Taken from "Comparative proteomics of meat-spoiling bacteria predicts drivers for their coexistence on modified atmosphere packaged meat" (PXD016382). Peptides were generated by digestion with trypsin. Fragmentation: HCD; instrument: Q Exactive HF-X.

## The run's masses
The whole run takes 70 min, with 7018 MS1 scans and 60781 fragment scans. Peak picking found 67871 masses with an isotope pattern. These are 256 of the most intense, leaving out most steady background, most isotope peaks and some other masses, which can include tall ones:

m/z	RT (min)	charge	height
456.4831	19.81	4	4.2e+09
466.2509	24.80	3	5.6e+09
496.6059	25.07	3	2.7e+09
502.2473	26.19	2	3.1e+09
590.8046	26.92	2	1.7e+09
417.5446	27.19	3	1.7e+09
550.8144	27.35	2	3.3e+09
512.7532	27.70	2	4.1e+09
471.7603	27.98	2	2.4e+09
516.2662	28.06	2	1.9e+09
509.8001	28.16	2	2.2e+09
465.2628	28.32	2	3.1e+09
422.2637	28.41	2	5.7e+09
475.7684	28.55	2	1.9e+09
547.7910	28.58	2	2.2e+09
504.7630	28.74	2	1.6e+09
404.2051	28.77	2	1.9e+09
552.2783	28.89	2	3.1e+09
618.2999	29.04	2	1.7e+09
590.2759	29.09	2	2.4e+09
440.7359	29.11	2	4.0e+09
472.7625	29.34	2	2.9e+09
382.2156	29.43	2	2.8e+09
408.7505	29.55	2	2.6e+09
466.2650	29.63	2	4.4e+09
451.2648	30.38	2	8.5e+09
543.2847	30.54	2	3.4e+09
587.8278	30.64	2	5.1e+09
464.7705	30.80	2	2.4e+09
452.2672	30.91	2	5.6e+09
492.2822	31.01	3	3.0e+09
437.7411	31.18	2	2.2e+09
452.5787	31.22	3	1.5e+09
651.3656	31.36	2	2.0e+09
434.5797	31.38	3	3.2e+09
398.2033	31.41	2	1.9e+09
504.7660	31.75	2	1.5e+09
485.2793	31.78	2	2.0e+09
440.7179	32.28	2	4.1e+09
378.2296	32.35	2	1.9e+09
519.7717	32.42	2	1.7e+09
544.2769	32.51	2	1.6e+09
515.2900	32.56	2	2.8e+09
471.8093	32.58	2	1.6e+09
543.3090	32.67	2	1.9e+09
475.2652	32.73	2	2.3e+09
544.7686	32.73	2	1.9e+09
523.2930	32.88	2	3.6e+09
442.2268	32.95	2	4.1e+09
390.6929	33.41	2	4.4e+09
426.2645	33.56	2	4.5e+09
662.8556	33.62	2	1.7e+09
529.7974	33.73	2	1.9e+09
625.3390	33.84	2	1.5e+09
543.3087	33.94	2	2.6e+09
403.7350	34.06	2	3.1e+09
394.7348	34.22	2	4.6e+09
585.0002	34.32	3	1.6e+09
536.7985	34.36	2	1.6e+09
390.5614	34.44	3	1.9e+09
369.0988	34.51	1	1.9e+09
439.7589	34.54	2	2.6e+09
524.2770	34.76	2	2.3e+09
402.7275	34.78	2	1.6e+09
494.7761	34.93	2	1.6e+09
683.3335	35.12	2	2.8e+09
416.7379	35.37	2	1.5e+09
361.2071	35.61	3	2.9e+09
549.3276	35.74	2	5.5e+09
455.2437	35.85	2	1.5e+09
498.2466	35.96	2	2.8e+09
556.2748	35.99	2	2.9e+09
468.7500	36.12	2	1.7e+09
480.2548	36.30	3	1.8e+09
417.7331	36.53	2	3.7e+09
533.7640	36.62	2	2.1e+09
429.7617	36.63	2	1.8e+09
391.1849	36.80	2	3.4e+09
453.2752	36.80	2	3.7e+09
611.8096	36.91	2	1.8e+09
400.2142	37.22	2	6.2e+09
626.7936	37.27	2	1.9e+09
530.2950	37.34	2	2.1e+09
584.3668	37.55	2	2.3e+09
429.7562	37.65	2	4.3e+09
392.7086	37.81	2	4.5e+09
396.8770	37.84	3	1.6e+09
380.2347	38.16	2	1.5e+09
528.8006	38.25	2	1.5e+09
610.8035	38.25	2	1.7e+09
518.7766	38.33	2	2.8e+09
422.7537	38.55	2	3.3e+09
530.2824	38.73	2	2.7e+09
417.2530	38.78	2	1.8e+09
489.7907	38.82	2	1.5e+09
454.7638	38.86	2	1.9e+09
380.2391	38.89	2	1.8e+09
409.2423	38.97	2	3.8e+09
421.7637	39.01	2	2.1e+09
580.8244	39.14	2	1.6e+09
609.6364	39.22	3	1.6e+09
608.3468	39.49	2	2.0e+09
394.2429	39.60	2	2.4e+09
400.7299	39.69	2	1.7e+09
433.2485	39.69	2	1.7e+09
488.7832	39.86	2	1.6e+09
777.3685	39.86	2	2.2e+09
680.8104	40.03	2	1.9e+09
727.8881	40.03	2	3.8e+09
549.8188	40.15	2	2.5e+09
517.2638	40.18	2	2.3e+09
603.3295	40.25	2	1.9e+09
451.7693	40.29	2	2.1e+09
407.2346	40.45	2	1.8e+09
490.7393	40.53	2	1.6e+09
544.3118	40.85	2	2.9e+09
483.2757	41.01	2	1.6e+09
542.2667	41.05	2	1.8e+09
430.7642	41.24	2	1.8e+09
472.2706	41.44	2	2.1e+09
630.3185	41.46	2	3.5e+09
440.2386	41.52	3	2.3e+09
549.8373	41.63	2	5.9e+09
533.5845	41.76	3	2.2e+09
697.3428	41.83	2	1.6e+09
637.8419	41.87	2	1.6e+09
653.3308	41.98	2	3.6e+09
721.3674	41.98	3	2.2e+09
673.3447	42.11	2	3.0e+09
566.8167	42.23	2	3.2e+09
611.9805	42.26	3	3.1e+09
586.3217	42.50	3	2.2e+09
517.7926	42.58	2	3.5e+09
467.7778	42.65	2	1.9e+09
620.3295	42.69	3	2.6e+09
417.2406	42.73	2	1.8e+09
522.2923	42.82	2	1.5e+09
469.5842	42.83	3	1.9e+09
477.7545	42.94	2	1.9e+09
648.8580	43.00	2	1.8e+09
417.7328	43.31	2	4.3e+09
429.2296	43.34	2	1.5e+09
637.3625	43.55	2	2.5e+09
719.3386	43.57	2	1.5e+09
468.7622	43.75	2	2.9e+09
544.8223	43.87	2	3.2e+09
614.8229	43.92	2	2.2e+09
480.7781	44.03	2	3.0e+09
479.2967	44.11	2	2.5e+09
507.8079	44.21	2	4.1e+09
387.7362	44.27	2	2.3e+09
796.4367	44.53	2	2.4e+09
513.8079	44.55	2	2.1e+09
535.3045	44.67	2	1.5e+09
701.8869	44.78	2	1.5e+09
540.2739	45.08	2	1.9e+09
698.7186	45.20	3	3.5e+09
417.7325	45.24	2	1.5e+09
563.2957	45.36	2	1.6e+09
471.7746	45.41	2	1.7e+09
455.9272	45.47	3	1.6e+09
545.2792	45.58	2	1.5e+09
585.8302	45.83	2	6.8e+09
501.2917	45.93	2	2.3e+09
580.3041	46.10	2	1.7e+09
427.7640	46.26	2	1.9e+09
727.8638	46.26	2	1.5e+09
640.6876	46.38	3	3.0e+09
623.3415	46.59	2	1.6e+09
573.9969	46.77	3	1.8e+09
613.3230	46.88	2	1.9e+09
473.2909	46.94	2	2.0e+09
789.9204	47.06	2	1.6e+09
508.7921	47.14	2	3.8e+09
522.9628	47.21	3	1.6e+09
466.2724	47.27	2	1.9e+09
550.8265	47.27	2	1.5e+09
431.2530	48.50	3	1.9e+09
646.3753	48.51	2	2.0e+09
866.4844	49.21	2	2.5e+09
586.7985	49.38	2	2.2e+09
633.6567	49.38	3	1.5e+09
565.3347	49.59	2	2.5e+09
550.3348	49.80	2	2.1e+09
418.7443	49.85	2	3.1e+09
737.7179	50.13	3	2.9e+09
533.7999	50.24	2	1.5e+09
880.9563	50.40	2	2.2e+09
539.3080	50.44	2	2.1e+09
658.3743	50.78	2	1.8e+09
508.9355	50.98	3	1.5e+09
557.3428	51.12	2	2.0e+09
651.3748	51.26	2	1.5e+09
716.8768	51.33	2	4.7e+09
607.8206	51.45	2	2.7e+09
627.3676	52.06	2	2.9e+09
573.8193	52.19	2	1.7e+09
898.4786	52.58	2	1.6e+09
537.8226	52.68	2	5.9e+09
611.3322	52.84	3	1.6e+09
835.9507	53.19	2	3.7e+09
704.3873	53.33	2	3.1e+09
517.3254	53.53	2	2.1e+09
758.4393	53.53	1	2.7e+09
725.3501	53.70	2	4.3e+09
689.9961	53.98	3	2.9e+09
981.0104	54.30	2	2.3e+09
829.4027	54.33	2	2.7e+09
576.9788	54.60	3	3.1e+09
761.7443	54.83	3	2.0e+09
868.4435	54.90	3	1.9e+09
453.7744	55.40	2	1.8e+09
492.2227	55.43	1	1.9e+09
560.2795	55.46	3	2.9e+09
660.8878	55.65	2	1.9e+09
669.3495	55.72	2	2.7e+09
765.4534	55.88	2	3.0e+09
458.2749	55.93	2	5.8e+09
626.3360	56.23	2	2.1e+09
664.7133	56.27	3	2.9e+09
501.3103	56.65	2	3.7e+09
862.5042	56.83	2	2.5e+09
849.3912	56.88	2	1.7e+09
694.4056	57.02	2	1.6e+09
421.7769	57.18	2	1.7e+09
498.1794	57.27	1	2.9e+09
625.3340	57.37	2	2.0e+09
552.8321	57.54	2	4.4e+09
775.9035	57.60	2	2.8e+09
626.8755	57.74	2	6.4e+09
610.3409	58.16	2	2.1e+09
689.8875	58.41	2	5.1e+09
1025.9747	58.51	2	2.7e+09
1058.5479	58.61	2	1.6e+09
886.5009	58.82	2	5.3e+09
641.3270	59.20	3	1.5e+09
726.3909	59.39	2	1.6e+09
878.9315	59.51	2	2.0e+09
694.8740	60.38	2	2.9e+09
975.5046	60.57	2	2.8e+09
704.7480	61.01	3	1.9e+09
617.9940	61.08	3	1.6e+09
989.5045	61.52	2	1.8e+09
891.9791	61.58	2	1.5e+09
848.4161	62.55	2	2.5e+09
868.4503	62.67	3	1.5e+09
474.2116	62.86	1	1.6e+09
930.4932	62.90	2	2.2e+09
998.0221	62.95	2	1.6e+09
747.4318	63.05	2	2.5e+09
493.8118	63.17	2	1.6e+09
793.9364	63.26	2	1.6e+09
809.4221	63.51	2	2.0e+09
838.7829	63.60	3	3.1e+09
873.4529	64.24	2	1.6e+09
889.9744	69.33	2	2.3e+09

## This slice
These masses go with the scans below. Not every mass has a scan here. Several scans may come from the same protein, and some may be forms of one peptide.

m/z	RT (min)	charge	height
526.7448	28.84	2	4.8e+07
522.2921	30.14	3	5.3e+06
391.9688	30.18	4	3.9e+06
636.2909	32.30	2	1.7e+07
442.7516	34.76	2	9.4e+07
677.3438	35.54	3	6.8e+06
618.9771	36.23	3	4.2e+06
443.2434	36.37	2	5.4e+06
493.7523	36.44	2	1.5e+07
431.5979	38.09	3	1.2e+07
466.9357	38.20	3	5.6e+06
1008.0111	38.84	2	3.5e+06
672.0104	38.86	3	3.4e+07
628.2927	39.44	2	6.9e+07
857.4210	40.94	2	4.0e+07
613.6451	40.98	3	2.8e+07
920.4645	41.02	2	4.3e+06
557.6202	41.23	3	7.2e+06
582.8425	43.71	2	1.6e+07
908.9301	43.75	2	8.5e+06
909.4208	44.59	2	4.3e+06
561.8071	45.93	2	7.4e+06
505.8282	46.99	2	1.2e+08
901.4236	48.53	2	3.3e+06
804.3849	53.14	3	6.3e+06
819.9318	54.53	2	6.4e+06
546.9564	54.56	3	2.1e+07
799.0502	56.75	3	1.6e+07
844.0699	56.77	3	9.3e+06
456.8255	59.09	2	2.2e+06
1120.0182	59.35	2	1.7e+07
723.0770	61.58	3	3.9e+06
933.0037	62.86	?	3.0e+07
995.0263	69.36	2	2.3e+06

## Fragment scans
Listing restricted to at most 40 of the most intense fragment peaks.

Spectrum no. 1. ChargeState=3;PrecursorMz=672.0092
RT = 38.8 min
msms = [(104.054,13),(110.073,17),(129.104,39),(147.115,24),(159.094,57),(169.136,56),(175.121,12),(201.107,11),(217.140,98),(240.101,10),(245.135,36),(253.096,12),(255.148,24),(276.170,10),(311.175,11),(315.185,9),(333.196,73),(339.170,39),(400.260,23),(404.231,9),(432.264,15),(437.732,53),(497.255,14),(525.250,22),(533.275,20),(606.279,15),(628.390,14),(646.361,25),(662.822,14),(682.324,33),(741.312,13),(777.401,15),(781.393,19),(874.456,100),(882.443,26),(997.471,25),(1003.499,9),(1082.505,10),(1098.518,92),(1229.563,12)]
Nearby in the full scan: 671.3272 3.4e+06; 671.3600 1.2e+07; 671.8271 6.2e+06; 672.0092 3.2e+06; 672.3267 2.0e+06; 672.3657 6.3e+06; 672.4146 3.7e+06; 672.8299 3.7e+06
Interpreted peaks:
104.054,imm. M
175.121,y1
276.170,y2
400.260,b4
404.231,y3
437.732,y7 2+
497.255,b10-H2O 2+
533.275,y4
646.361,y5
777.401,y6
874.456,y7
1003.499,y8
1229.563,y10-NH3
Ranking:
1. ATKVPVGDDQEPMLEQTR | near certain

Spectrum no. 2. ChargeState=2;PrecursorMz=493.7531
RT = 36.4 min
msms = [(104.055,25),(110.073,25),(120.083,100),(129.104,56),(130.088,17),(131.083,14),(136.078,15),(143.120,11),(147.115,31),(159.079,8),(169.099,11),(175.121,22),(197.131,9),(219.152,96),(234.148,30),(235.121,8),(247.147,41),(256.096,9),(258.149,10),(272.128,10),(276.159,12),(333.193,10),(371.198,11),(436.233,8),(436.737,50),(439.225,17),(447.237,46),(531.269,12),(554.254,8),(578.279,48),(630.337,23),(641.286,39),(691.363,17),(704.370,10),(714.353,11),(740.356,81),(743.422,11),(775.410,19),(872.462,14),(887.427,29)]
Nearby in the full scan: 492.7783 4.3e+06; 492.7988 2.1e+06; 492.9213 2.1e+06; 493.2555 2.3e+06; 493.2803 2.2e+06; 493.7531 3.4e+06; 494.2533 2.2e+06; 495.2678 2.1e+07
Interpreted peaks:
120.083,imm. F
129.104,y1-H2O
130.088,y1-NH3
136.078,imm. Y
147.115,y1
219.152,a2
247.147,b2
258.149,y2-H2O
276.159,y2
439.225,y3
554.254,y4
641.286,y5
740.356,y6
887.427,y7
Ranking:
1. VFVSDYEK | near certain

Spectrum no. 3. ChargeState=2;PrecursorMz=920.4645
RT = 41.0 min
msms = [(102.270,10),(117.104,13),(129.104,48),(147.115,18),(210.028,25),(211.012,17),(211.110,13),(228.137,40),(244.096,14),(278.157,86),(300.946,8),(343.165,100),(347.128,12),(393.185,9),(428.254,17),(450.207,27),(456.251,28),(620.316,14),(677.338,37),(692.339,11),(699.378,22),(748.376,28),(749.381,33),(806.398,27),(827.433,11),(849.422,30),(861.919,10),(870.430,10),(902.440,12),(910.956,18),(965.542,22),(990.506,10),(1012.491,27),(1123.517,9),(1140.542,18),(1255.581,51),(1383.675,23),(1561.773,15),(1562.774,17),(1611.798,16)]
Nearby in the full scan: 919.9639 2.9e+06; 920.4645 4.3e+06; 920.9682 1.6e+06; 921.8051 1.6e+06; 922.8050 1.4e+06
Interpreted peaks:
129.104,y1-H2O
147.115,y1
211.110,b2-NH3
228.137,b2
244.096,internal QD
278.157,y2
343.165,b3
393.185,y3
428.254,a4
450.207,y4
456.251,b4
620.316,y6
677.338,y7
692.339,y13 2+
699.378,b6
748.376,y8
749.381,y8 13C
806.398,y15 2+
827.433,b7
849.422,y9
861.919,y16-NH3 2+
870.430,y16 2+
910.956,prec-H2O 2+
990.506,b8
1012.491,y10
1123.517,y11-NH3
1140.542,y11
1255.581,y12
1383.675,y13
1561.773,b15
1562.774,b15 13C
1611.798,y15
Ranking:
1. VQDLKDQYTAGGLGDMK isolated at M+1 | near certain

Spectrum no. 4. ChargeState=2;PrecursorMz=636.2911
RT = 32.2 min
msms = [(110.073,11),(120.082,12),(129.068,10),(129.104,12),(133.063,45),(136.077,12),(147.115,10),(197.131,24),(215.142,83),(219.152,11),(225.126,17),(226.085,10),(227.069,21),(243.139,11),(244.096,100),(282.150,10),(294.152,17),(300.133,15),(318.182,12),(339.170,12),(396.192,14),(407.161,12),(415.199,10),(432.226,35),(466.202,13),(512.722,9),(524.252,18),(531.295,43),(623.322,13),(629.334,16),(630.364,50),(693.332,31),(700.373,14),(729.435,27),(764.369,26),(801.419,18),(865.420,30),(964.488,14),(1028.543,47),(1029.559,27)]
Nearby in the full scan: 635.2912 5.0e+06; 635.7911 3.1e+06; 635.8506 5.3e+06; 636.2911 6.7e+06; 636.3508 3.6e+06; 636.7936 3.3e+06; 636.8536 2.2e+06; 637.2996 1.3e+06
Interpreted peaks:
129.104,y1-H2O
136.077,imm. Y
147.115,y1
226.085,b2-H2O
227.069,b2-NH3
244.096,b2
294.152,y2
407.161,b3
466.202,y4
629.334,y7-CH4SO
693.332,y7
700.373,y8-CH4SO
764.369,y8
801.419,y9-CH4SO
865.420,y9
964.488,y10-CH4SO
Ranking:
1. DQYTAGGLGDM(+15.99)K | near certain
Further peaks fit a co-eluting peptide: EIGGGQVVVNNGK/2 at m/z 635.85, with b2 243.139, y3 318.182, y4 432.226, y5 531.295, y6 630.364, y7 729.435

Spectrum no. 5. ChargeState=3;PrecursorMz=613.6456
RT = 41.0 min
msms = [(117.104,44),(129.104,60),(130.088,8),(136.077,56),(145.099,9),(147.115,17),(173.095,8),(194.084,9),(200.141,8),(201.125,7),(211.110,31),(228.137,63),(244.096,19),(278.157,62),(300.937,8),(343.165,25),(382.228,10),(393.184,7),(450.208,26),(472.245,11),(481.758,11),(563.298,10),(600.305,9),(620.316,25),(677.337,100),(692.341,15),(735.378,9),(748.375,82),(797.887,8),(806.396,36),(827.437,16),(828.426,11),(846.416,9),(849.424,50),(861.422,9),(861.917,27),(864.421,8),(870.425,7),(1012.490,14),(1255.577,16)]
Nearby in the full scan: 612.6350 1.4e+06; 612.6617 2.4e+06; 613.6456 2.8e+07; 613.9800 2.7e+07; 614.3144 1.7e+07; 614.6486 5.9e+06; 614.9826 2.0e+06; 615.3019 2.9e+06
Interpreted peaks:
129.104,y1-H2O
130.088,y1-NH3
136.077,imm. Y
145.099,internal TA-CO
147.115,y1
173.095,internal TA
200.141,a2
211.110,b2-NH3
228.137,b2
244.096,internal QD
278.157,y2
343.165,b3
393.184,y3
450.208,y4
472.245,internal DLKD
563.298,y5
620.316,y6
677.337,y7
692.341,y13 2+
748.375,y8
797.887,y15-NH3 2+
806.396,y15 2+
827.437,b7
849.424,y9
861.422,y16-H2O 2+
861.917,y16-NH3 2+
870.425,y16 2+
1012.490,y10
1255.577,y12
Ranking:
1. VQDLKDQYTAGGLGDMK | near certain

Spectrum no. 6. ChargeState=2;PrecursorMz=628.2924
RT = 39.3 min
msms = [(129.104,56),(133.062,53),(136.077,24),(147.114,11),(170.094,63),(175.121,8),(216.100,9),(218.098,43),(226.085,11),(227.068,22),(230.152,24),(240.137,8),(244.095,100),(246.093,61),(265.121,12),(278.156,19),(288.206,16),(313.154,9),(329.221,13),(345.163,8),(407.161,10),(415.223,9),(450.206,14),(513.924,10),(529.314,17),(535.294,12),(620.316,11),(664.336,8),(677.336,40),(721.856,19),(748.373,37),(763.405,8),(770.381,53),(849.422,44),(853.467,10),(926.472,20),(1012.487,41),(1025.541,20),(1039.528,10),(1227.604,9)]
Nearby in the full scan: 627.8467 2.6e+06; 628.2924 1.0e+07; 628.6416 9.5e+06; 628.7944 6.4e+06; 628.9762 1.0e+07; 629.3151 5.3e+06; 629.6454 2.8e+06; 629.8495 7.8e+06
Compared with scan 4, the neutral mass is about 16.00 Da lighter. The peaks in common include that scan's b2, b3 and y1. Moved by the same mass: that scan's y2 to 278.156, y4 to 450.206, y7 to 677.336, y8 to 748.373, y9 to 849.422.
Interpreted peaks:
129.104,y1-H2O
136.077,imm. Y
147.114,y1
216.100,a2
226.085,b2-H2O
227.068,b2-NH3
244.095,b2
265.121,internal YT
278.156,y2
407.161,b3
450.206,y4
620.316,y6
677.336,y7
748.373,y8
849.422,y9
1012.487,y10
Ranking:
1. DQYTAGGLGDMK | near certain
Further peaks fit a co-eluting peptide: TKVYVEGPFSK/2 at m/z 627.84, with b2 230.152, b3 329.221, y5 535.294, y6 664.336, y7 763.405, y8 926.472, y9 1025.541

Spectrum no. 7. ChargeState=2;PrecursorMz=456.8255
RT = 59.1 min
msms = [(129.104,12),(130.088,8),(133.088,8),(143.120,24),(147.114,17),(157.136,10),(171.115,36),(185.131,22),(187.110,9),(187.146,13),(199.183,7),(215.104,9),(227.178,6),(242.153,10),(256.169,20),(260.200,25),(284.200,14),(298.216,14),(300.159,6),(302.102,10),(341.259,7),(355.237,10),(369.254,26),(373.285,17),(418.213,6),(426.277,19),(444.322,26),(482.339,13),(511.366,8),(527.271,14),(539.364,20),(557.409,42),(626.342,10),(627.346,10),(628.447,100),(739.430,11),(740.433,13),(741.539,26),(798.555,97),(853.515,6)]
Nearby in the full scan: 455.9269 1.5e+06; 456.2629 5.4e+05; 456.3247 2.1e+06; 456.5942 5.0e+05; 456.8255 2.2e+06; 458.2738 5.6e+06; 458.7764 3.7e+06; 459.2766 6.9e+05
Interpreted peaks:
129.104,y1-H2O
130.088,y1-NH3
143.120,a2
147.114,y1
157.136,internal IA-CO
171.115,b2
185.131,internal IA
199.183,internal II-CO
227.178,internal II
242.153,internal GIA
256.169,internal ALA
260.200,y2
284.200,b3
298.216,internal IAL
355.237,b4
369.254,internal IALA
373.285,y3
444.322,y4
511.366,a6
539.364,b6
557.409,y5
628.447,y6
741.539,y7
798.555,y8
Ranking:
1. LGIALAIIK isolated at M+1 | toss-up
2. LGIALALLK isolated at M+1 | toss-up

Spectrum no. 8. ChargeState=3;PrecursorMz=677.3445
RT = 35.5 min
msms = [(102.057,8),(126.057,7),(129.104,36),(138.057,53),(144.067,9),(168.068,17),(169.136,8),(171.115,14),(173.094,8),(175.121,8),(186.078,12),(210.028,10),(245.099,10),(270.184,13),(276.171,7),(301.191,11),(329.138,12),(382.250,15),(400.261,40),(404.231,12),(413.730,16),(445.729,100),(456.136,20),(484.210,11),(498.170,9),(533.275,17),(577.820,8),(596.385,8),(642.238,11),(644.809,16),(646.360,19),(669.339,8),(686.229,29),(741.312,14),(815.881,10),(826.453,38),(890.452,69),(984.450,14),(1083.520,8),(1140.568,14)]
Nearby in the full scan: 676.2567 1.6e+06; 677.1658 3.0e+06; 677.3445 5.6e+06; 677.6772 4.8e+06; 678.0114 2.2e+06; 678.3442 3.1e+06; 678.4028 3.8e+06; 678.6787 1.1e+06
Relative to scan 1, the neutral mass is about 16.01 Da heavier. The peaks in common include that scan's b4, y1, y2, y3, y4 and y5. Shifted by that mass, divided by the ion's charge: that scan's y7 to 890.452, y7 2+ to 445.729.
Interpreted peaks:
102.057,imm. E
173.094,b2
175.121,y1
245.099,internal PM(+15.99)
276.171,y2
301.191,b3
382.250,b4-H2O
400.261,b4
404.231,y3
413.730,y7-CH4SO 2+
445.729,y7 2+
484.210,internal PVGDD
533.275,y4
596.385,b6
646.360,y5
815.881,y14 2+
826.453,y7-CH4SO
890.452,y7
1140.568,b11
Ranking:
1. ATKVPVGDDQEPM(+15.99)LEQTR | near certain

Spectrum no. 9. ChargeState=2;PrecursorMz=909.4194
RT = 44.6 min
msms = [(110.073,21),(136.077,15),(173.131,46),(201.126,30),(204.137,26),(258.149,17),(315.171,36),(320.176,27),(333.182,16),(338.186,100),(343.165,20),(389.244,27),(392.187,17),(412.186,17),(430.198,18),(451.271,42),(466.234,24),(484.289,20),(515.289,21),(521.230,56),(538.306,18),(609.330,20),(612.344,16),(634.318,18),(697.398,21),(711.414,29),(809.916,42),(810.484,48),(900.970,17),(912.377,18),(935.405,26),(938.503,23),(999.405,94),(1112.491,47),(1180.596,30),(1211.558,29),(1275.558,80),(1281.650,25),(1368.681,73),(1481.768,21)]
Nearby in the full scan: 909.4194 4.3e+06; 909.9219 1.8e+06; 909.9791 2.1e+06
Interpreted peaks:
136.077,imm. Y
173.131,a2
201.126,b2
258.149,b3
343.165,internal LGN(+0.98)G
412.186,b5-H2O
430.198,b5
466.234,y4
912.377,y8
935.405,y9-CH4SO
999.405,y9
1112.491,y10
1211.558,y11-CH4SO
1275.558,y11
Ranking:
1. SLGN(+0.98)GIYISDDTDTM(+15.99)AK | near certain

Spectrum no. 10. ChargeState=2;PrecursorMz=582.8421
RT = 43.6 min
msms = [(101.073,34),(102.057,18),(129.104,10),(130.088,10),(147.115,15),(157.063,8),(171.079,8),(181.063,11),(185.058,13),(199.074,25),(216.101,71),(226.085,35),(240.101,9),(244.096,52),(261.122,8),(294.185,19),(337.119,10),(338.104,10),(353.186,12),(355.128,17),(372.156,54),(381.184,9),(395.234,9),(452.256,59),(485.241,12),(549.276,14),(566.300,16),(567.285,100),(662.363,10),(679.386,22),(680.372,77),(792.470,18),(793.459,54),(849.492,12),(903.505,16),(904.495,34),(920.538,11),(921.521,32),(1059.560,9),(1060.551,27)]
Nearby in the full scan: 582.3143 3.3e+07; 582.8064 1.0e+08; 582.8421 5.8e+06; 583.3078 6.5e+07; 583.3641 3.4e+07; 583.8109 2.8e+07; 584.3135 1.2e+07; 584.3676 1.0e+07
Interpreted peaks:
130.088,y1-NH3
147.115,y1
849.492,y7
Ranking:
1. TTIFVQSQIK | toss-up

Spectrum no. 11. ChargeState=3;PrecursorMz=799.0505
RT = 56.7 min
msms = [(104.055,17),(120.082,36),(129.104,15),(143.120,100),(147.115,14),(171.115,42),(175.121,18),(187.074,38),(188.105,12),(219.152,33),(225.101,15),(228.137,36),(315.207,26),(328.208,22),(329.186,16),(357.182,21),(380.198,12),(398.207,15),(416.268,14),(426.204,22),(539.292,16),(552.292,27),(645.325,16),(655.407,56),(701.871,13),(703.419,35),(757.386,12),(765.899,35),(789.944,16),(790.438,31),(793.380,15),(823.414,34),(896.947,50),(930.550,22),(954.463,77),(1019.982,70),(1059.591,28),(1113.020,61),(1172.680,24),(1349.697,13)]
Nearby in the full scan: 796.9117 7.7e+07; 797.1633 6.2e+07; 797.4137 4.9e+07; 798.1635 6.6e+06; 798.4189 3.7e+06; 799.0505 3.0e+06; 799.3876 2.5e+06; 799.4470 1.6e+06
Interpreted peaks:
104.055,imm. M
120.082,imm. F
143.120,a2
171.115,b2
175.121,y1
187.074,internal GE
228.137,b3
328.208,y5 2+
329.186,a4
357.182,b4
552.292,y9 2+
645.325,y11 2+
655.407,y5
701.871,y12 2+
757.386,y13-NH3 2+
765.899,y13 2+
793.380,prec-NH3 3+
823.414,y14 2+
896.947,y15 2+
954.463,y16 2+
1019.982,y17 2+
1113.020,y19 2+
Ranking:
1. GLGEMDFDQLADTTMDPINRR | near certain

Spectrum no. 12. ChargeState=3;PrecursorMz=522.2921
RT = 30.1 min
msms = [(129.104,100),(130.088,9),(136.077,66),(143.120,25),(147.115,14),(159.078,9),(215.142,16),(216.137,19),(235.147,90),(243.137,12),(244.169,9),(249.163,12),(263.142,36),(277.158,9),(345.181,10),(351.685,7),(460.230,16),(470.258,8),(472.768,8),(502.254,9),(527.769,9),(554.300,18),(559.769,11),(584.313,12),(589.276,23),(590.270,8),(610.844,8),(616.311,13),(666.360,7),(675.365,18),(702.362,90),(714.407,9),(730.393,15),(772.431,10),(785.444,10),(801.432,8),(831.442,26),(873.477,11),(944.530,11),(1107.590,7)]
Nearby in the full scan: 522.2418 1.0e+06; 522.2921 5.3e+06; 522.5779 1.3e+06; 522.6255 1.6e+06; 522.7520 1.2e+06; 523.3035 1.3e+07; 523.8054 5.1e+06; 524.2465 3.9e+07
Interpreted peaks:
129.104,y1-H2O
130.088,y1-NH3
136.077,imm. Y
147.115,y1
216.137,b2
345.181,b3
472.768,y9 2+
554.300,y10 2+
610.844,y11 2+
666.360,y12-H2O 2+
675.365,y12 2+
730.393,y7
831.442,y8
944.530,y9
1107.590,y10
Ranking:
1. SKEIYLTGDRPTGK | near certain

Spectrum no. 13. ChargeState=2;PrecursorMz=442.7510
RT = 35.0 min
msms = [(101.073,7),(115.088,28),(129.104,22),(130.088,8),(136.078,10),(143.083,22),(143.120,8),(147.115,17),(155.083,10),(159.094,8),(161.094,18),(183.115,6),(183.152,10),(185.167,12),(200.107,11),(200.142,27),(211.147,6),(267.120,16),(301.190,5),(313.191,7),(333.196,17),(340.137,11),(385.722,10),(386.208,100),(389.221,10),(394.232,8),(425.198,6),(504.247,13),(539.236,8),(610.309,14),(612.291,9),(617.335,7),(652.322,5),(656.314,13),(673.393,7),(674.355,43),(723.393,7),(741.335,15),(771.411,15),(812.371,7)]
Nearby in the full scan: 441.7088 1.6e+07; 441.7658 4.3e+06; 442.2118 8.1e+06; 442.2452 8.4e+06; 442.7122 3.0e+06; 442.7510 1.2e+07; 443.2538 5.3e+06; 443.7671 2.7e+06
Interpreted peaks:
129.104,y1-H2O
130.088,y1-NH3
147.115,y1
183.152,a2
200.142,y2-H2O
211.147,b2
386.208,y8 2+
389.221,y4
504.247,y5
617.335,y6
674.355,y7
771.411,y8
Ranking:
1. LPGIDGNAK | near certain

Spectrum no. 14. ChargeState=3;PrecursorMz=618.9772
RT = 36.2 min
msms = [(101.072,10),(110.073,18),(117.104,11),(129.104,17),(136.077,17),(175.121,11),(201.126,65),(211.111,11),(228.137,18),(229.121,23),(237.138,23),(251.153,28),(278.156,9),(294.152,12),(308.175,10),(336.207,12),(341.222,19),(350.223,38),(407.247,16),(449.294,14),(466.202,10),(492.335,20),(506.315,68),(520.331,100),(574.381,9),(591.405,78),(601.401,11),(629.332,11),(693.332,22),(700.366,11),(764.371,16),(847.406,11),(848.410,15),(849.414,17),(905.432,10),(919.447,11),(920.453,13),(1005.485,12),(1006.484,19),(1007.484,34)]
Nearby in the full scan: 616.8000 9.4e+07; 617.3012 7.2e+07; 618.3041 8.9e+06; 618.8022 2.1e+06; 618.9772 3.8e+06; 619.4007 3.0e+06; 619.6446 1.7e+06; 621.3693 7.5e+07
Compared with scan 5, the neutral mass is about 15.99 Da heavier. The peaks in common include that scan's b2. Moved by the same mass: scan 5's y2 to 294.152, y4 to 466.202, y7 to 693.332, y8 to 764.371.
Interpreted peaks:
101.072,imm. Q
129.104,y1-H2O
136.077,imm. Y
211.111,b2-NH3
228.137,b2
294.152,y2
466.202,y4
629.332,y7-CH4SO
693.332,y7
700.366,y8-CH4SO
764.371,y8
847.406,y9-H2O
Ranking:
1. VQDLKDQYTAGGLGDM(+15.99)K | very likely

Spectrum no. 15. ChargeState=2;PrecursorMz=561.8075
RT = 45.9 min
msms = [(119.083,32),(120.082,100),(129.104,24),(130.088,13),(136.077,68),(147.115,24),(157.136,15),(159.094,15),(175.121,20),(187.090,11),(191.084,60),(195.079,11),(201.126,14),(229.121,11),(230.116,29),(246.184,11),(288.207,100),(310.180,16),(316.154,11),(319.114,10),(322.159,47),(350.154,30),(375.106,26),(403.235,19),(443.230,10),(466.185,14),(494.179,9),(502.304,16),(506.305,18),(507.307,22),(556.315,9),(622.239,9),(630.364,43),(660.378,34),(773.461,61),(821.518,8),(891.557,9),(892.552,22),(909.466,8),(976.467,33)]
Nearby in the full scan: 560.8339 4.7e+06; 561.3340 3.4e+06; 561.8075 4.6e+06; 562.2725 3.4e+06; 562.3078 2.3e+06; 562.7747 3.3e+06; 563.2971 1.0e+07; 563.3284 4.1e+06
Interpreted peaks:
129.104,y1-H2O
130.088,y1-NH3
136.077,imm. Y
147.115,y1
159.094,imm. W
201.126,y2-NH3
322.159,a2
350.154,b2
556.315,y5-NH3
660.378,y6
773.461,y7
Ranking:
1. YWLSQNIAK | very likely

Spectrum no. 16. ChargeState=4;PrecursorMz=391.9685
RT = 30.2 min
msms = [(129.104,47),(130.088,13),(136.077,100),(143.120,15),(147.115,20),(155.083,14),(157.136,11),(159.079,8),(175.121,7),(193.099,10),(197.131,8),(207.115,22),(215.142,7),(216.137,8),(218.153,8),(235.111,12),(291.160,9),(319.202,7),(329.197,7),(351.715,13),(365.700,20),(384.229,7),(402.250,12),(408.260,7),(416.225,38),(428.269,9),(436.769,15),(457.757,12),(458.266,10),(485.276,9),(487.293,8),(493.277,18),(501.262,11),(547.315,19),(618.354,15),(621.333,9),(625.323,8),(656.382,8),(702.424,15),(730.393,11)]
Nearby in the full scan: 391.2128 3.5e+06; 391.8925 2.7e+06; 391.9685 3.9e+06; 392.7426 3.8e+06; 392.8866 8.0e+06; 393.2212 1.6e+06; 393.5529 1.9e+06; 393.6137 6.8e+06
Same neutral mass as scan 12, at another charge and at about the same time. Recurring here: scan 12's b2, y1 and y7.
Interpreted peaks:
129.104,y1-H2O
130.088,y1-NH3
136.077,imm. Y
147.115,y1
159.079,internal TG
197.131,internal LT-H2O
215.142,internal LT
216.137,b2
365.700,y7 2+
384.229,y4-H2O
416.225,y8 2+
458.266,b4
493.277,y13 3+
621.333,b5
730.393,y7
Ranking:
1. SKEIYLTGDRPTGK | near certain

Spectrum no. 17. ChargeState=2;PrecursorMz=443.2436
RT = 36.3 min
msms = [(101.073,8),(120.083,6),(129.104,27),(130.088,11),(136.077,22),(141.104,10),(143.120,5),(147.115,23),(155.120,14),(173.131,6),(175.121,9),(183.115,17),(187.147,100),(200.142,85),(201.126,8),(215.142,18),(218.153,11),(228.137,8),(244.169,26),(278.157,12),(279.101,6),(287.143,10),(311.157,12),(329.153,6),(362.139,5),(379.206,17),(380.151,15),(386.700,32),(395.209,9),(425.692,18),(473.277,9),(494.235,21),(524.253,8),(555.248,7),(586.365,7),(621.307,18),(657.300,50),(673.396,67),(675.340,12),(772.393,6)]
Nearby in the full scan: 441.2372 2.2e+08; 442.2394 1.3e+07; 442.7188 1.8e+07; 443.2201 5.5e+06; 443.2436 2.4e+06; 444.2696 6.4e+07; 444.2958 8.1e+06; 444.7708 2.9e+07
Against scan 13, the neutral mass is about 0.99 Da heavier. The peaks in common include that scan's y1. Shifted by that mass, divided by the ion's charge: scan 13's y7 to 675.340, y8 to 772.393, y8 2+ to 386.700.
Interpreted peaks:
129.104,y1-H2O
130.088,y1-NH3
147.115,y1
200.142,y2-H2O
201.126,y2-NH3
218.153,y2
386.700,y8 2+
675.340,y7
772.393,y8
Ranking:
1. LPGIDGN(+0.98)AK | likely

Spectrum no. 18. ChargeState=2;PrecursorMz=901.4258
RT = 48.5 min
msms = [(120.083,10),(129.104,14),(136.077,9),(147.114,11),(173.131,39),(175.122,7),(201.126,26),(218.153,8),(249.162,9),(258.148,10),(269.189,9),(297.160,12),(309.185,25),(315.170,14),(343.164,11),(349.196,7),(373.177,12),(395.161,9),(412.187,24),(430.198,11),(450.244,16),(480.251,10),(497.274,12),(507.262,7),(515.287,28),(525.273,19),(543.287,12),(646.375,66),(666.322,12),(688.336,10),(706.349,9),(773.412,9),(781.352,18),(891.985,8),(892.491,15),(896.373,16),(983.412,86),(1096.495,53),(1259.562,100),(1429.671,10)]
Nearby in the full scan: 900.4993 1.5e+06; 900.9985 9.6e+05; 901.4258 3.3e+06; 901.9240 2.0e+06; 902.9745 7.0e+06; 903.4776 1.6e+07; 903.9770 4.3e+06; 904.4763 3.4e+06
Compared with scan 9, the neutral mass is about 15.99 Da lighter. Recurring here: scan 9's b2, b3 and b5. Moved by the same mass: that scan's y4 to 450.244, y8 to 896.373, y9 to 983.412, y10 to 1096.495, y11 to 1259.562.
Interpreted peaks:
129.104,y1-H2O
136.077,imm. Y
147.114,y1
173.131,a2
201.126,b2
218.153,y2
258.148,b3
343.164,internal LGN(+0.98)G
349.196,y3
373.177,b4
412.187,b5-H2O
430.198,b5
450.244,y4
515.287,a6
525.273,b6-H2O
543.287,b6
666.322,y6
688.336,b7-H2O
706.349,b7
781.352,y7
896.373,y8
983.412,y9
1096.495,y10
1259.562,y11
1429.671,y13
Ranking:
1. SLGN(+0.98)GIYISDDTDTMAK | near certain

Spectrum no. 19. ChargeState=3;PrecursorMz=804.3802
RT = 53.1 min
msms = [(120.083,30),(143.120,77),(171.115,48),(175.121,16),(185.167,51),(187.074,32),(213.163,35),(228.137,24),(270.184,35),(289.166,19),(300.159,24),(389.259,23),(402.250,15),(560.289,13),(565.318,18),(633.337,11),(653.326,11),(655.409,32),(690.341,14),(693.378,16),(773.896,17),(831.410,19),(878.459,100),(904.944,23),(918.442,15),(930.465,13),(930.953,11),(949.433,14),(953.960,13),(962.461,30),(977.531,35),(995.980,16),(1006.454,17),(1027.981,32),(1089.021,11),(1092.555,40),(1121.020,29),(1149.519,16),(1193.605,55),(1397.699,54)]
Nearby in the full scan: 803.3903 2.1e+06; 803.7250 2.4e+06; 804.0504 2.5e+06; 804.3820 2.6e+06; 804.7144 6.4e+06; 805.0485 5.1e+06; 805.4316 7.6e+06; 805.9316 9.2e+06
Against scan 11, this peptide measures about 15.99 Da heavier. Shared peaks include scan 11's b2, b3, y1 and y5. Moved by the same mass, divided by the ion's charge: scan 11's y9 2+ to 560.289, y11 2+ to 653.326, y13 2+ to 773.896, y14 2+ to 831.410, y15 2+ to 904.944.
Interpreted peaks:
120.083,imm. F
143.120,a2
171.115,b2
175.121,y1
228.137,b3
300.159,internal LGE
560.289,y9 2+
653.326,y11 2+
655.409,y5
773.896,y13 2+
831.410,y14 2+
904.944,y15 2+
930.465,y16-CH4SO 2+
962.461,y16 2+
995.980,y17-CH4SO 2+
1027.981,y17 2+
1089.021,y19-CH4SO 2+
1121.020,y19 2+
Ranking:
1. GLGEMDFDQLADTTM(+15.99)DPINRR | near certain

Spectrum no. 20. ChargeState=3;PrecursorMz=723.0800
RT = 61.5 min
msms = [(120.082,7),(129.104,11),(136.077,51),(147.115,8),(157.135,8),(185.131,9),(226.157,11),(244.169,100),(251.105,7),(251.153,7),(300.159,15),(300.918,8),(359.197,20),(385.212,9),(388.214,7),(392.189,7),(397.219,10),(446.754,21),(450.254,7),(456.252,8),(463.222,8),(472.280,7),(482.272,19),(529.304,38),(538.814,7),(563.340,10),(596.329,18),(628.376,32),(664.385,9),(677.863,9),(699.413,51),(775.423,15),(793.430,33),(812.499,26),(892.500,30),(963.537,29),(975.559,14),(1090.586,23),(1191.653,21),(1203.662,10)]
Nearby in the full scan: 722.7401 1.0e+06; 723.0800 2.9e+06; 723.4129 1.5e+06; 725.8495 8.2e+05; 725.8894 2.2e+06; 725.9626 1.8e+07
Interpreted peaks:
129.104,y1-H2O
136.077,imm. Y
147.115,y1
157.135,internal AL-CO
185.131,internal AL
226.157,y2-H2O
244.169,y2
251.153,b2
300.159,internal EVA
359.197,y3
385.212,internal VGID
388.214,b7-H2O 2+
392.189,internal LDY
397.219,b7 2+
446.754,b8 2+
450.254,b4
463.222,internal ALDY
472.280,y4
482.272,b9 2+
529.304,y5
538.814,b10 2+
563.340,b5
596.329,b11 2+
628.376,y6
664.385,b6
677.863,b12 2+
699.413,y7
775.423,b7-H2O
793.430,b7
812.499,y8
892.500,b8
963.537,b9
975.559,y9
1090.586,y10
1191.653,b11
Ranking:
1. IHQALTEVALDYLAVGIDPK isolated at M+1 | near certain

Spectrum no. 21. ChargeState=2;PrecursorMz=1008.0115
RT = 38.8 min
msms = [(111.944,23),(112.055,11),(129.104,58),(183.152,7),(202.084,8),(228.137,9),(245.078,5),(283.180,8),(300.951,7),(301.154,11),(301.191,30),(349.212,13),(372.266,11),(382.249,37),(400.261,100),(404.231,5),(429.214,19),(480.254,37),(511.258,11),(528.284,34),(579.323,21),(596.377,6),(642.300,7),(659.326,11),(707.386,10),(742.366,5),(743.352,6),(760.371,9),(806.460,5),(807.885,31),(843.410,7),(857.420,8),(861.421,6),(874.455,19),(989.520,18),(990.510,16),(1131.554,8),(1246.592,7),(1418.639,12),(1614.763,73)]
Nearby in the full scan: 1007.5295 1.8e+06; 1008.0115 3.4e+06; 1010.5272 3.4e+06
Interpreted peaks:
283.180,b3-H2O
301.191,b3
372.266,a4
382.249,b4-H2O
400.261,b4
404.231,y3
760.371,y6-NH3
807.885,y14 2+
857.420,y15 2+
861.421,b16-NH3 2+
874.455,y7
1131.554,y9
1246.592,y10
1418.639,y12
1614.763,y14
Ranking:
1. ATKVPVGDDQEPMLEQTR isolated at M+1 | very likely

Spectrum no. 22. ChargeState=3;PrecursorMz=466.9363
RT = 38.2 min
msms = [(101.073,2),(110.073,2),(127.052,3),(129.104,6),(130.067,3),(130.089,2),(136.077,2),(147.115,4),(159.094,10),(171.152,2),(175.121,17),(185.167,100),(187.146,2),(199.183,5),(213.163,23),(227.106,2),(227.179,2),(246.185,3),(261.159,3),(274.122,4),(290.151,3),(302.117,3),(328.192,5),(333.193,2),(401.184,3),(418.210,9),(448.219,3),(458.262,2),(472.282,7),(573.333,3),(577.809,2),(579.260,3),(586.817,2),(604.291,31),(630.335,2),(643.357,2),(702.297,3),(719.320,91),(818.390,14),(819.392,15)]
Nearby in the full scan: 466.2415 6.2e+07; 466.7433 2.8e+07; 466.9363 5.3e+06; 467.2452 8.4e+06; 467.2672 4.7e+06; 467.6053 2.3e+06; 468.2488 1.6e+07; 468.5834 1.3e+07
Interpreted peaks:
101.073,imm. Q
110.073,imm. H
129.104,y1-H2O
130.089,y1-NH3
136.077,imm. Y
147.115,y1
199.183,a2
227.179,b2
261.159,y2
458.262,y7 2+
577.809,y9-H2O 2+
586.817,y9 2+
643.357,y10 2+
Ranking:
1. LLQEHQYLINK | very likely
Further peaks fit a co-eluting peptide: LVDWQDR/2 at m/z 466.24, with y1 175.121, b2 213.163, y2 290.151, b3 328.192, y3 418.210, y4 604.291, y5 719.320, y6 818.390

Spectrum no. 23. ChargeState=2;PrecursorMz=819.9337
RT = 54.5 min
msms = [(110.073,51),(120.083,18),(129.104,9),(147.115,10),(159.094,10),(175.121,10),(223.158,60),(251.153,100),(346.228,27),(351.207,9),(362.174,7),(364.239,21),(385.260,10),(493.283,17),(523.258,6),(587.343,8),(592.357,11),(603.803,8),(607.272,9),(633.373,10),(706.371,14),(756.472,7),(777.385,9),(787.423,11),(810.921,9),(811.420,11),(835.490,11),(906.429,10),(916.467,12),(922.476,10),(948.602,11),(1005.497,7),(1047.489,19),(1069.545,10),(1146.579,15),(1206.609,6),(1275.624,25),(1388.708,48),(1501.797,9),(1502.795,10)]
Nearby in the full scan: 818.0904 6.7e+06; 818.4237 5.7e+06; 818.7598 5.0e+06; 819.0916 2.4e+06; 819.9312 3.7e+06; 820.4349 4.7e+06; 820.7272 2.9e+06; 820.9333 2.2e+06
Interpreted peaks:
110.073,imm. H
175.121,y1
223.158,a2
251.153,b2
346.228,b3-H2O
364.239,b3
385.260,y3
493.283,b4
587.343,y5
592.357,b5
787.423,y7
810.921,prec-H2O 2+
811.420,prec-NH3 2+
916.467,y8
1146.579,y10
1275.624,y11
1388.708,y12
1501.797,y13
1502.795,y13 13C
Ranking:
1. HLIEVMEAEMAPIR | near certain

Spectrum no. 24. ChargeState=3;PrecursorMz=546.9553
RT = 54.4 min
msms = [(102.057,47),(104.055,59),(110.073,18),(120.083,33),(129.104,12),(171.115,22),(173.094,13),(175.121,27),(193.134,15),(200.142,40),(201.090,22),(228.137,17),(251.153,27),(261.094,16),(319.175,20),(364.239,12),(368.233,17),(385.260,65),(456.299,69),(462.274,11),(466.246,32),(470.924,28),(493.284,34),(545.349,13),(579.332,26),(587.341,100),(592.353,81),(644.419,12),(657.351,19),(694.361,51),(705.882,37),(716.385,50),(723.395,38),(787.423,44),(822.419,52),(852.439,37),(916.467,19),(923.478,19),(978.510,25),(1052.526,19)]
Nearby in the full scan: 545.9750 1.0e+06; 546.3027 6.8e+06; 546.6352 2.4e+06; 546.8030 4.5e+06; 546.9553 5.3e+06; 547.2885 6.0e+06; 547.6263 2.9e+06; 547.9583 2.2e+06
Same neutral mass as scan 23, in a different charge state and at about the same time. Recurring here: that scan's b3, b4, b5, y1, y3, y5, y7 and y8.
Interpreted peaks:
102.057,imm. E
104.055,imm. M
110.073,imm. H
173.094,internal EA-CO
175.121,y1
193.134,y3 2+
201.090,internal EA
251.153,b2
261.094,internal ME
364.239,b3
368.233,y3-NH3
385.260,y3
456.299,y4
493.284,b4
587.341,y5
592.353,b5
716.385,y6
723.395,b6
787.423,y7
852.439,b7
916.467,y8
923.478,b8
1052.526,b9
Ranking:
1. HLIEVMEAEMAPIR | near certain

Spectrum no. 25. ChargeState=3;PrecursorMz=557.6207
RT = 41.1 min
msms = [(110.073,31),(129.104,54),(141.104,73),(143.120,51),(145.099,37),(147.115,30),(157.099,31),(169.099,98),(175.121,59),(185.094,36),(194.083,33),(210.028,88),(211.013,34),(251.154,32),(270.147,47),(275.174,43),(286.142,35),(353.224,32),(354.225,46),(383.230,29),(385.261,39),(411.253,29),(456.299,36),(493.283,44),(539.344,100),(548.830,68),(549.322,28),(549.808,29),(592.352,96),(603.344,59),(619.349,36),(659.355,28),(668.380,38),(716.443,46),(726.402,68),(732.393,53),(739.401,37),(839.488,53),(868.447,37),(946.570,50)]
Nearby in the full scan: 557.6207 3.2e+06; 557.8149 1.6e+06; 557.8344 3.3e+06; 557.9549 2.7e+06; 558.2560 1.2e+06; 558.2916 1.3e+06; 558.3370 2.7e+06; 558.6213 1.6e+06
Compared with scan 23, this peptide measures about 31.99 Da heavier. The peaks in common include that scan's b2, b4, b5, y1 and y3.
Interpreted peaks:
110.073,imm. H
175.121,y1
251.154,b2
385.261,y3
456.299,y4
493.283,b4
592.352,b5
668.380,y6-CH4SO
Ranking:
1. HLIEVM(+15.99)EAEM(+15.99)APIR | very likely

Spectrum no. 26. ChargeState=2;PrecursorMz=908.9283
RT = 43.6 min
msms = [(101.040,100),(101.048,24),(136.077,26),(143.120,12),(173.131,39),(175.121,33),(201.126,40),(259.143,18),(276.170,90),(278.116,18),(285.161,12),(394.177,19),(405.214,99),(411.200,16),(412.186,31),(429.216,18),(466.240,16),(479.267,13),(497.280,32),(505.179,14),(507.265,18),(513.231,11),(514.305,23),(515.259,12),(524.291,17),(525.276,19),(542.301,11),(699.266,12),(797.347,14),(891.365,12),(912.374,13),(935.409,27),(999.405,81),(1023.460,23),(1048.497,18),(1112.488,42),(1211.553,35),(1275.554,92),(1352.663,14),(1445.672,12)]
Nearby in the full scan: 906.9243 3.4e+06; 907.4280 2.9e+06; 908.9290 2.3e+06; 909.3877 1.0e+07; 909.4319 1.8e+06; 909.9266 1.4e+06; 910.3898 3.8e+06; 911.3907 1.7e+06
Compared with scan 9, the neutral mass is about 0.98 Da lighter. Shared peaks include scan 9's b2, y4, y8, y9, y10 and y11. Moved by the same mass: scan 9's b5 to 429.216.
Interpreted peaks:
136.077,imm. Y
173.131,a2
201.126,b2
285.161,internal LGN
411.200,b5-H2O
412.186,b5-NH3
429.216,b5
466.240,y4
514.305,a6
524.291,b6-H2O
525.276,b6-NH3
542.301,b6
797.347,y7
912.374,y8
935.409,y9-CH4SO
999.405,y9
1048.497,y10-CH4SO
1112.488,y10
1211.553,y11-CH4SO
1275.554,y11
1445.672,y13
Ranking:
1. SLGNGIYISDDTDTM(+15.99)AK | near certain

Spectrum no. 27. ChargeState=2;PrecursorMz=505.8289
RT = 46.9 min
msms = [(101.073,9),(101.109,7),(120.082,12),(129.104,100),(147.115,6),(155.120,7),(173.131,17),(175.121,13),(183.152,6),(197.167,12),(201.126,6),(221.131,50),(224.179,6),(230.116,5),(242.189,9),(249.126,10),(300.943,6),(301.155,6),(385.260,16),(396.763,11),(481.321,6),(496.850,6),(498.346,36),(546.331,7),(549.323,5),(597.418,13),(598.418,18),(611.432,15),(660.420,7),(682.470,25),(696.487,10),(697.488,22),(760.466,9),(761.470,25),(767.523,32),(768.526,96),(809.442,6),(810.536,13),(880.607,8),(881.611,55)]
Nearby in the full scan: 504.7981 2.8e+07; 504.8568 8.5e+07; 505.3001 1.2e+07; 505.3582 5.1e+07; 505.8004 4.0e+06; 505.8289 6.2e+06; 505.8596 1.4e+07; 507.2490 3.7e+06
Interpreted peaks:
101.073,imm. Q
173.131,a2
175.121,y1
201.126,b2
385.260,y3
481.321,y4-NH3
498.346,y4
611.432,y5
682.470,y6
810.536,y7
Ranking:
1. VTQAILPIR | near certain

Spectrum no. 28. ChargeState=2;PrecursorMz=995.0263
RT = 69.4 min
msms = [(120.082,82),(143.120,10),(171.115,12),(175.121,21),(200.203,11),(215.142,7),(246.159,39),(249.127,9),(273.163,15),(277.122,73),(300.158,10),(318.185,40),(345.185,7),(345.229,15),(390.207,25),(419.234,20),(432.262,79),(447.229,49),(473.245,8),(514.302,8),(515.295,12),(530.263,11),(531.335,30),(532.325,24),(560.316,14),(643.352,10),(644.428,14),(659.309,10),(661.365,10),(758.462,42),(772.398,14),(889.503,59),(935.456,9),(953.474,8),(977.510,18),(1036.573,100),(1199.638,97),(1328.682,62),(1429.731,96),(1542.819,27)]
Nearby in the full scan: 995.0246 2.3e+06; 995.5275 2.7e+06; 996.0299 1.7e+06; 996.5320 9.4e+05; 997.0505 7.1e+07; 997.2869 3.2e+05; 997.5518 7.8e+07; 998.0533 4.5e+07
Interpreted peaks:
120.082,imm. F
143.120,a2
171.115,b2
175.121,y1
215.142,internal LT
246.159,y2
249.127,internal FE-CO
277.122,internal FE
318.185,b3
345.229,y3
390.207,internal LFE
419.234,a4
432.262,y4
447.229,b4
514.302,y5-NH3
531.335,y5
560.316,b5
643.352,b6-H2O
661.365,b6
758.462,y7
772.398,b7-H2O
889.503,y8
935.456,b8-H2O
953.474,b8
1036.573,y9
1199.638,y10
1328.682,y11
1429.731,y12
1542.819,y13
Ranking:
1. GLFELTEYFMNLVSVAR | near certain

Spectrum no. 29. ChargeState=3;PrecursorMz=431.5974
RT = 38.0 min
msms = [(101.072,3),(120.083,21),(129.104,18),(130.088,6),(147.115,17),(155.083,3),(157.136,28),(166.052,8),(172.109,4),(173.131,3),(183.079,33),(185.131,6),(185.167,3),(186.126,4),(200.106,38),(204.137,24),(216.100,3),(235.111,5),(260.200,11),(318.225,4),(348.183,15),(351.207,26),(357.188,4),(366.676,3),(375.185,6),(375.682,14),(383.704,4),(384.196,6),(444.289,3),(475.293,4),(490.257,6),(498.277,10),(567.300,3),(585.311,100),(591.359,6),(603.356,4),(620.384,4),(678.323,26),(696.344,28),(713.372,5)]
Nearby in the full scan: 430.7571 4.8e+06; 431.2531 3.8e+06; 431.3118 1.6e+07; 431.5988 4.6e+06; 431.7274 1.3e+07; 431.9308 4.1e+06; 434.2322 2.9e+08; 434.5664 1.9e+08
Interpreted peaks:
101.072,imm. Q
120.083,imm. F
129.104,y1-H2O
130.088,y1-NH3
147.115,y1
260.200,y2
444.289,b4
475.293,y4
591.359,b5
603.356,y5
Ranking:
1. KTTIFVQSQIK | very likely

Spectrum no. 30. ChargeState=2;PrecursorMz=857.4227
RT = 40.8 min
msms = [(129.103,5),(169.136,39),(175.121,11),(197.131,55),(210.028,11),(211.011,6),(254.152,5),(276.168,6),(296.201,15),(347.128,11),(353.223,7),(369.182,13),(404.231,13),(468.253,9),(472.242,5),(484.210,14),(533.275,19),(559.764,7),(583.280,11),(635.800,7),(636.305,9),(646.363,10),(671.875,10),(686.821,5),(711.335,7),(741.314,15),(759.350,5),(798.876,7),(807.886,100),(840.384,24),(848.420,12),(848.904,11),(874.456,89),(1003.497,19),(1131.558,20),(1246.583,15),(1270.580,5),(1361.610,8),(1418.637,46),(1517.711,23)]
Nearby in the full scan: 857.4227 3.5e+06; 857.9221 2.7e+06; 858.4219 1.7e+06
Compared with scan 1, this peptide measures about 300.17 Da lighter. Recurring here: scan 1's y1, y2, y3, y4, y5, y7 and y8.
Interpreted peaks:
169.136,a2
175.121,y1
197.131,b2
254.152,internal PVG
276.168,y2
296.201,b3
353.223,b4
369.182,internal PVGD
404.231,y3
468.253,b5
484.210,internal PVGDD
533.275,y4
583.280,b6
646.363,y5
711.335,b7
759.350,y13 2+
798.876,y14-H2O 2+
807.886,y14 2+
840.384,b8
848.420,prec-H2O 2+
848.904,prec-NH3 2+
874.456,y7
1003.497,y8
1131.558,y9
1246.583,y10
1361.610,y11
1418.637,y12
1517.711,y13
Ranking:
1. VPVGDDQEPMLEQTR | near certain

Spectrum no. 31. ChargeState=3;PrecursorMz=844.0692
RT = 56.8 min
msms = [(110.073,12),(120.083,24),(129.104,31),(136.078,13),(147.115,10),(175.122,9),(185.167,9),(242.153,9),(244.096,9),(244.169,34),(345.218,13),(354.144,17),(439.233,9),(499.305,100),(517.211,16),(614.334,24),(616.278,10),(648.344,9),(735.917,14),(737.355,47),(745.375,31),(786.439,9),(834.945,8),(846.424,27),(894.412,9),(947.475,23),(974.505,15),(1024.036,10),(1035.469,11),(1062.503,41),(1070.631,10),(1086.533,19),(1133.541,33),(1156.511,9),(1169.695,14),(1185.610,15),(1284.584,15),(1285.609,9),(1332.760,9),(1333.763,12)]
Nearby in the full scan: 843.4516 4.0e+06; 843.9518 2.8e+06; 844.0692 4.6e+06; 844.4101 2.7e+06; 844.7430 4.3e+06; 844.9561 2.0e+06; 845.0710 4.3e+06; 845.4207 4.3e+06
Interpreted peaks:
120.083,imm. F
136.078,imm. Y
175.122,y1
242.153,internal QL
244.096,internal DQ
499.305,y4
614.334,y5
648.344,b6
745.375,y6
846.424,y7
894.412,b8
947.475,y8
1062.503,y9
1133.541,y10
1156.511,b10
1284.584,b11
Ranking:
1. YKGLGEMDFDQLADTTMDPINR | near certain

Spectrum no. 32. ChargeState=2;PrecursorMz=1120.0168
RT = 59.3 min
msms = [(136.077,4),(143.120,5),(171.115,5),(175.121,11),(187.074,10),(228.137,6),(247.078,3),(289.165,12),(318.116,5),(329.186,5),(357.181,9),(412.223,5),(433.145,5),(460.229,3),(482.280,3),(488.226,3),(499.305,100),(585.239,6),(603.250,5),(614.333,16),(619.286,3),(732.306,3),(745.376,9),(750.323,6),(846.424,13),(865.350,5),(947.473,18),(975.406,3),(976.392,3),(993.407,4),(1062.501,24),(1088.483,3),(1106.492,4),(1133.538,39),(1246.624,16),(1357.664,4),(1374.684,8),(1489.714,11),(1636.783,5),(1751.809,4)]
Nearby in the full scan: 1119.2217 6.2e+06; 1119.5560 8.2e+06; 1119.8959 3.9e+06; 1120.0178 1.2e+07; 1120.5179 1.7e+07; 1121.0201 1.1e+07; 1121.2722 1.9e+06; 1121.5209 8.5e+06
Compared with scan 11, the neutral mass is about 156.11 Da lighter. The peaks in common include that scan's b2, b3, b4 and y1. Moved by the same mass: that scan's y5 to 499.305 (y4 here).
Interpreted peaks:
143.120,a2
171.115,b2
175.121,y1
187.074,internal GE
228.137,b3
247.078,internal MD
289.165,y2
318.116,internal GEM
329.186,a4
357.181,b4
433.145,internal GEMD
460.229,a5
482.280,y4-NH3
488.226,b5
499.305,y4
585.239,b6-H2O
603.250,b6
614.333,y5
732.306,b7-H2O
745.376,y6
750.323,b7
846.424,y7
865.350,b8
947.473,y8
975.406,b9-H2O
976.392,b9-NH3
993.407,b9
1062.501,y9
1088.483,b10-H2O
1106.492,b10
1133.538,y10
1246.624,y11
1357.664,y12-NH3
1374.684,y12
1489.714,y13
1636.783,y14
1751.809,y15
Ranking:
1. GLGEMDFDQLADTTMDPINR | near certain

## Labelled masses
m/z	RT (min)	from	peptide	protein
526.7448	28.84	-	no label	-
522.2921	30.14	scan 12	SKEIYLTGDRPTGK	trpS
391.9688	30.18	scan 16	SKEIYLTGDRPTGK	trpS
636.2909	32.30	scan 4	DQYTAGGLGDM(+15.99)K	trpS
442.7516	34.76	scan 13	LPGIDGNAK	trpS
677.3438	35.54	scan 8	ATKVPVGDDQEPM(+15.99)LEQTR	trpS
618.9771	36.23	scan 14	VQDLKDQYTAGGLGDM(+15.99)K	trpS
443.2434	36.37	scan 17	LPGIDGN(+0.98)AK (uncertain)	trpS, if the peptide is right
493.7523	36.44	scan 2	VFVSDYEK	Pore-forming protein (A0AB35FWW4)
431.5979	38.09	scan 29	KTTIFVQSQIK	trpS
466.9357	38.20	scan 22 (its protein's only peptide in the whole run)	LLQEHQYLINK	ABC transporter ATP-binding protein (A0A9Q3XVJ9) (rests on one peptide)
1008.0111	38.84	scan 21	ATKVPVGDDQEPMLEQTR isolated at M+1	trpS
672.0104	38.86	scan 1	ATKVPVGDDQEPMLEQTR	trpS
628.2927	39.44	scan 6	DQYTAGGLGDMK	trpS
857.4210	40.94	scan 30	VPVGDDQEPMLEQTR	trpS
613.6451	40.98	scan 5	VQDLKDQYTAGGLGDMK	trpS
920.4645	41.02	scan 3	VQDLKDQYTAGGLGDMK isolated at M+1	trpS
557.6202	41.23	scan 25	HLIEVM(+15.99)EAEM(+15.99)APIR	trpS
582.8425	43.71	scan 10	TTIFVQSQIK (uncertain)	trpS, if the peptide is right
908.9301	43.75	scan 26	SLGNGIYISDDTDTM(+15.99)AK	trpS
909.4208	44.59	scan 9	SLGN(+0.98)GIYISDDTDTM(+15.99)AK	trpS
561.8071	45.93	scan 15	YWLSQNIAK	Pore-forming protein (A0AB35FWW4)
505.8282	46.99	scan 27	VTQAILPIR	gyrB
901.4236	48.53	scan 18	SLGN(+0.98)GIYISDDTDTMAK	trpS
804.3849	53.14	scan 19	GLGEMDFDQLADTTM(+15.99)DPINRR	gyrB
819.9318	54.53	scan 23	HLIEVMEAEMAPIR	trpS
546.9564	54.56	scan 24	HLIEVMEAEMAPIR	trpS
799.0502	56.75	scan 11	GLGEMDFDQLADTTMDPINRR	gyrB
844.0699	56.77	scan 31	YKGLGEMDFDQLADTTMDPINR	gyrB
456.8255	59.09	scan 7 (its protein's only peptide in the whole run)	LGIALAIIK isolated at M+1 (I or L uncertain)	ABC transporter ATP-binding protein (A0A9Q3XVJ9) (rests on one peptide)
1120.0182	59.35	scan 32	GLGEMDFDQLADTTMDPINR	gyrB
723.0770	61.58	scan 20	IHQALTEVALDYLAVGIDPK isolated at M+1	trpS
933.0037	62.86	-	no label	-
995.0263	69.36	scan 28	GLFELTEYFMNLVSVAR	trpS

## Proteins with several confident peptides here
- Scans 1, 3, 4, 5, 6, 8, 9, 12, 13, 14, 16, 18, 20, 21, 23, 24, 25, 26, 28, 29 and 30: 11 peptides of Tryptophan--tRNA ligase (trpS, A0AB35G172). These scans cover residues 2-15, 59-106, 146-163, 193-201, 205-221, 260-276 and 280-293 of its 338 residues. Scans 10 and 17 may belong here too.
- Scans 2 and 15: 2 peptides of Pore-forming protein (KII88_00975, A0AB35FWW4). These scans cover residues 76-83 and 110-118 of its 133 residues.
- Scans 7 and 22: 2 peptides of ABC transporter ATP-binding protein (KIJ12_05870, A0A9Q3XVJ9). These scans cover residues 142-150 and 240-250 of its 301 residues.
- Scans 11, 19, 27, 31 and 32: 4 peptides of DNA gyrase subunit B (gyrB, A0AB35FYF1). These scans cover residues 472-480 and 604-626 of its 669 residues.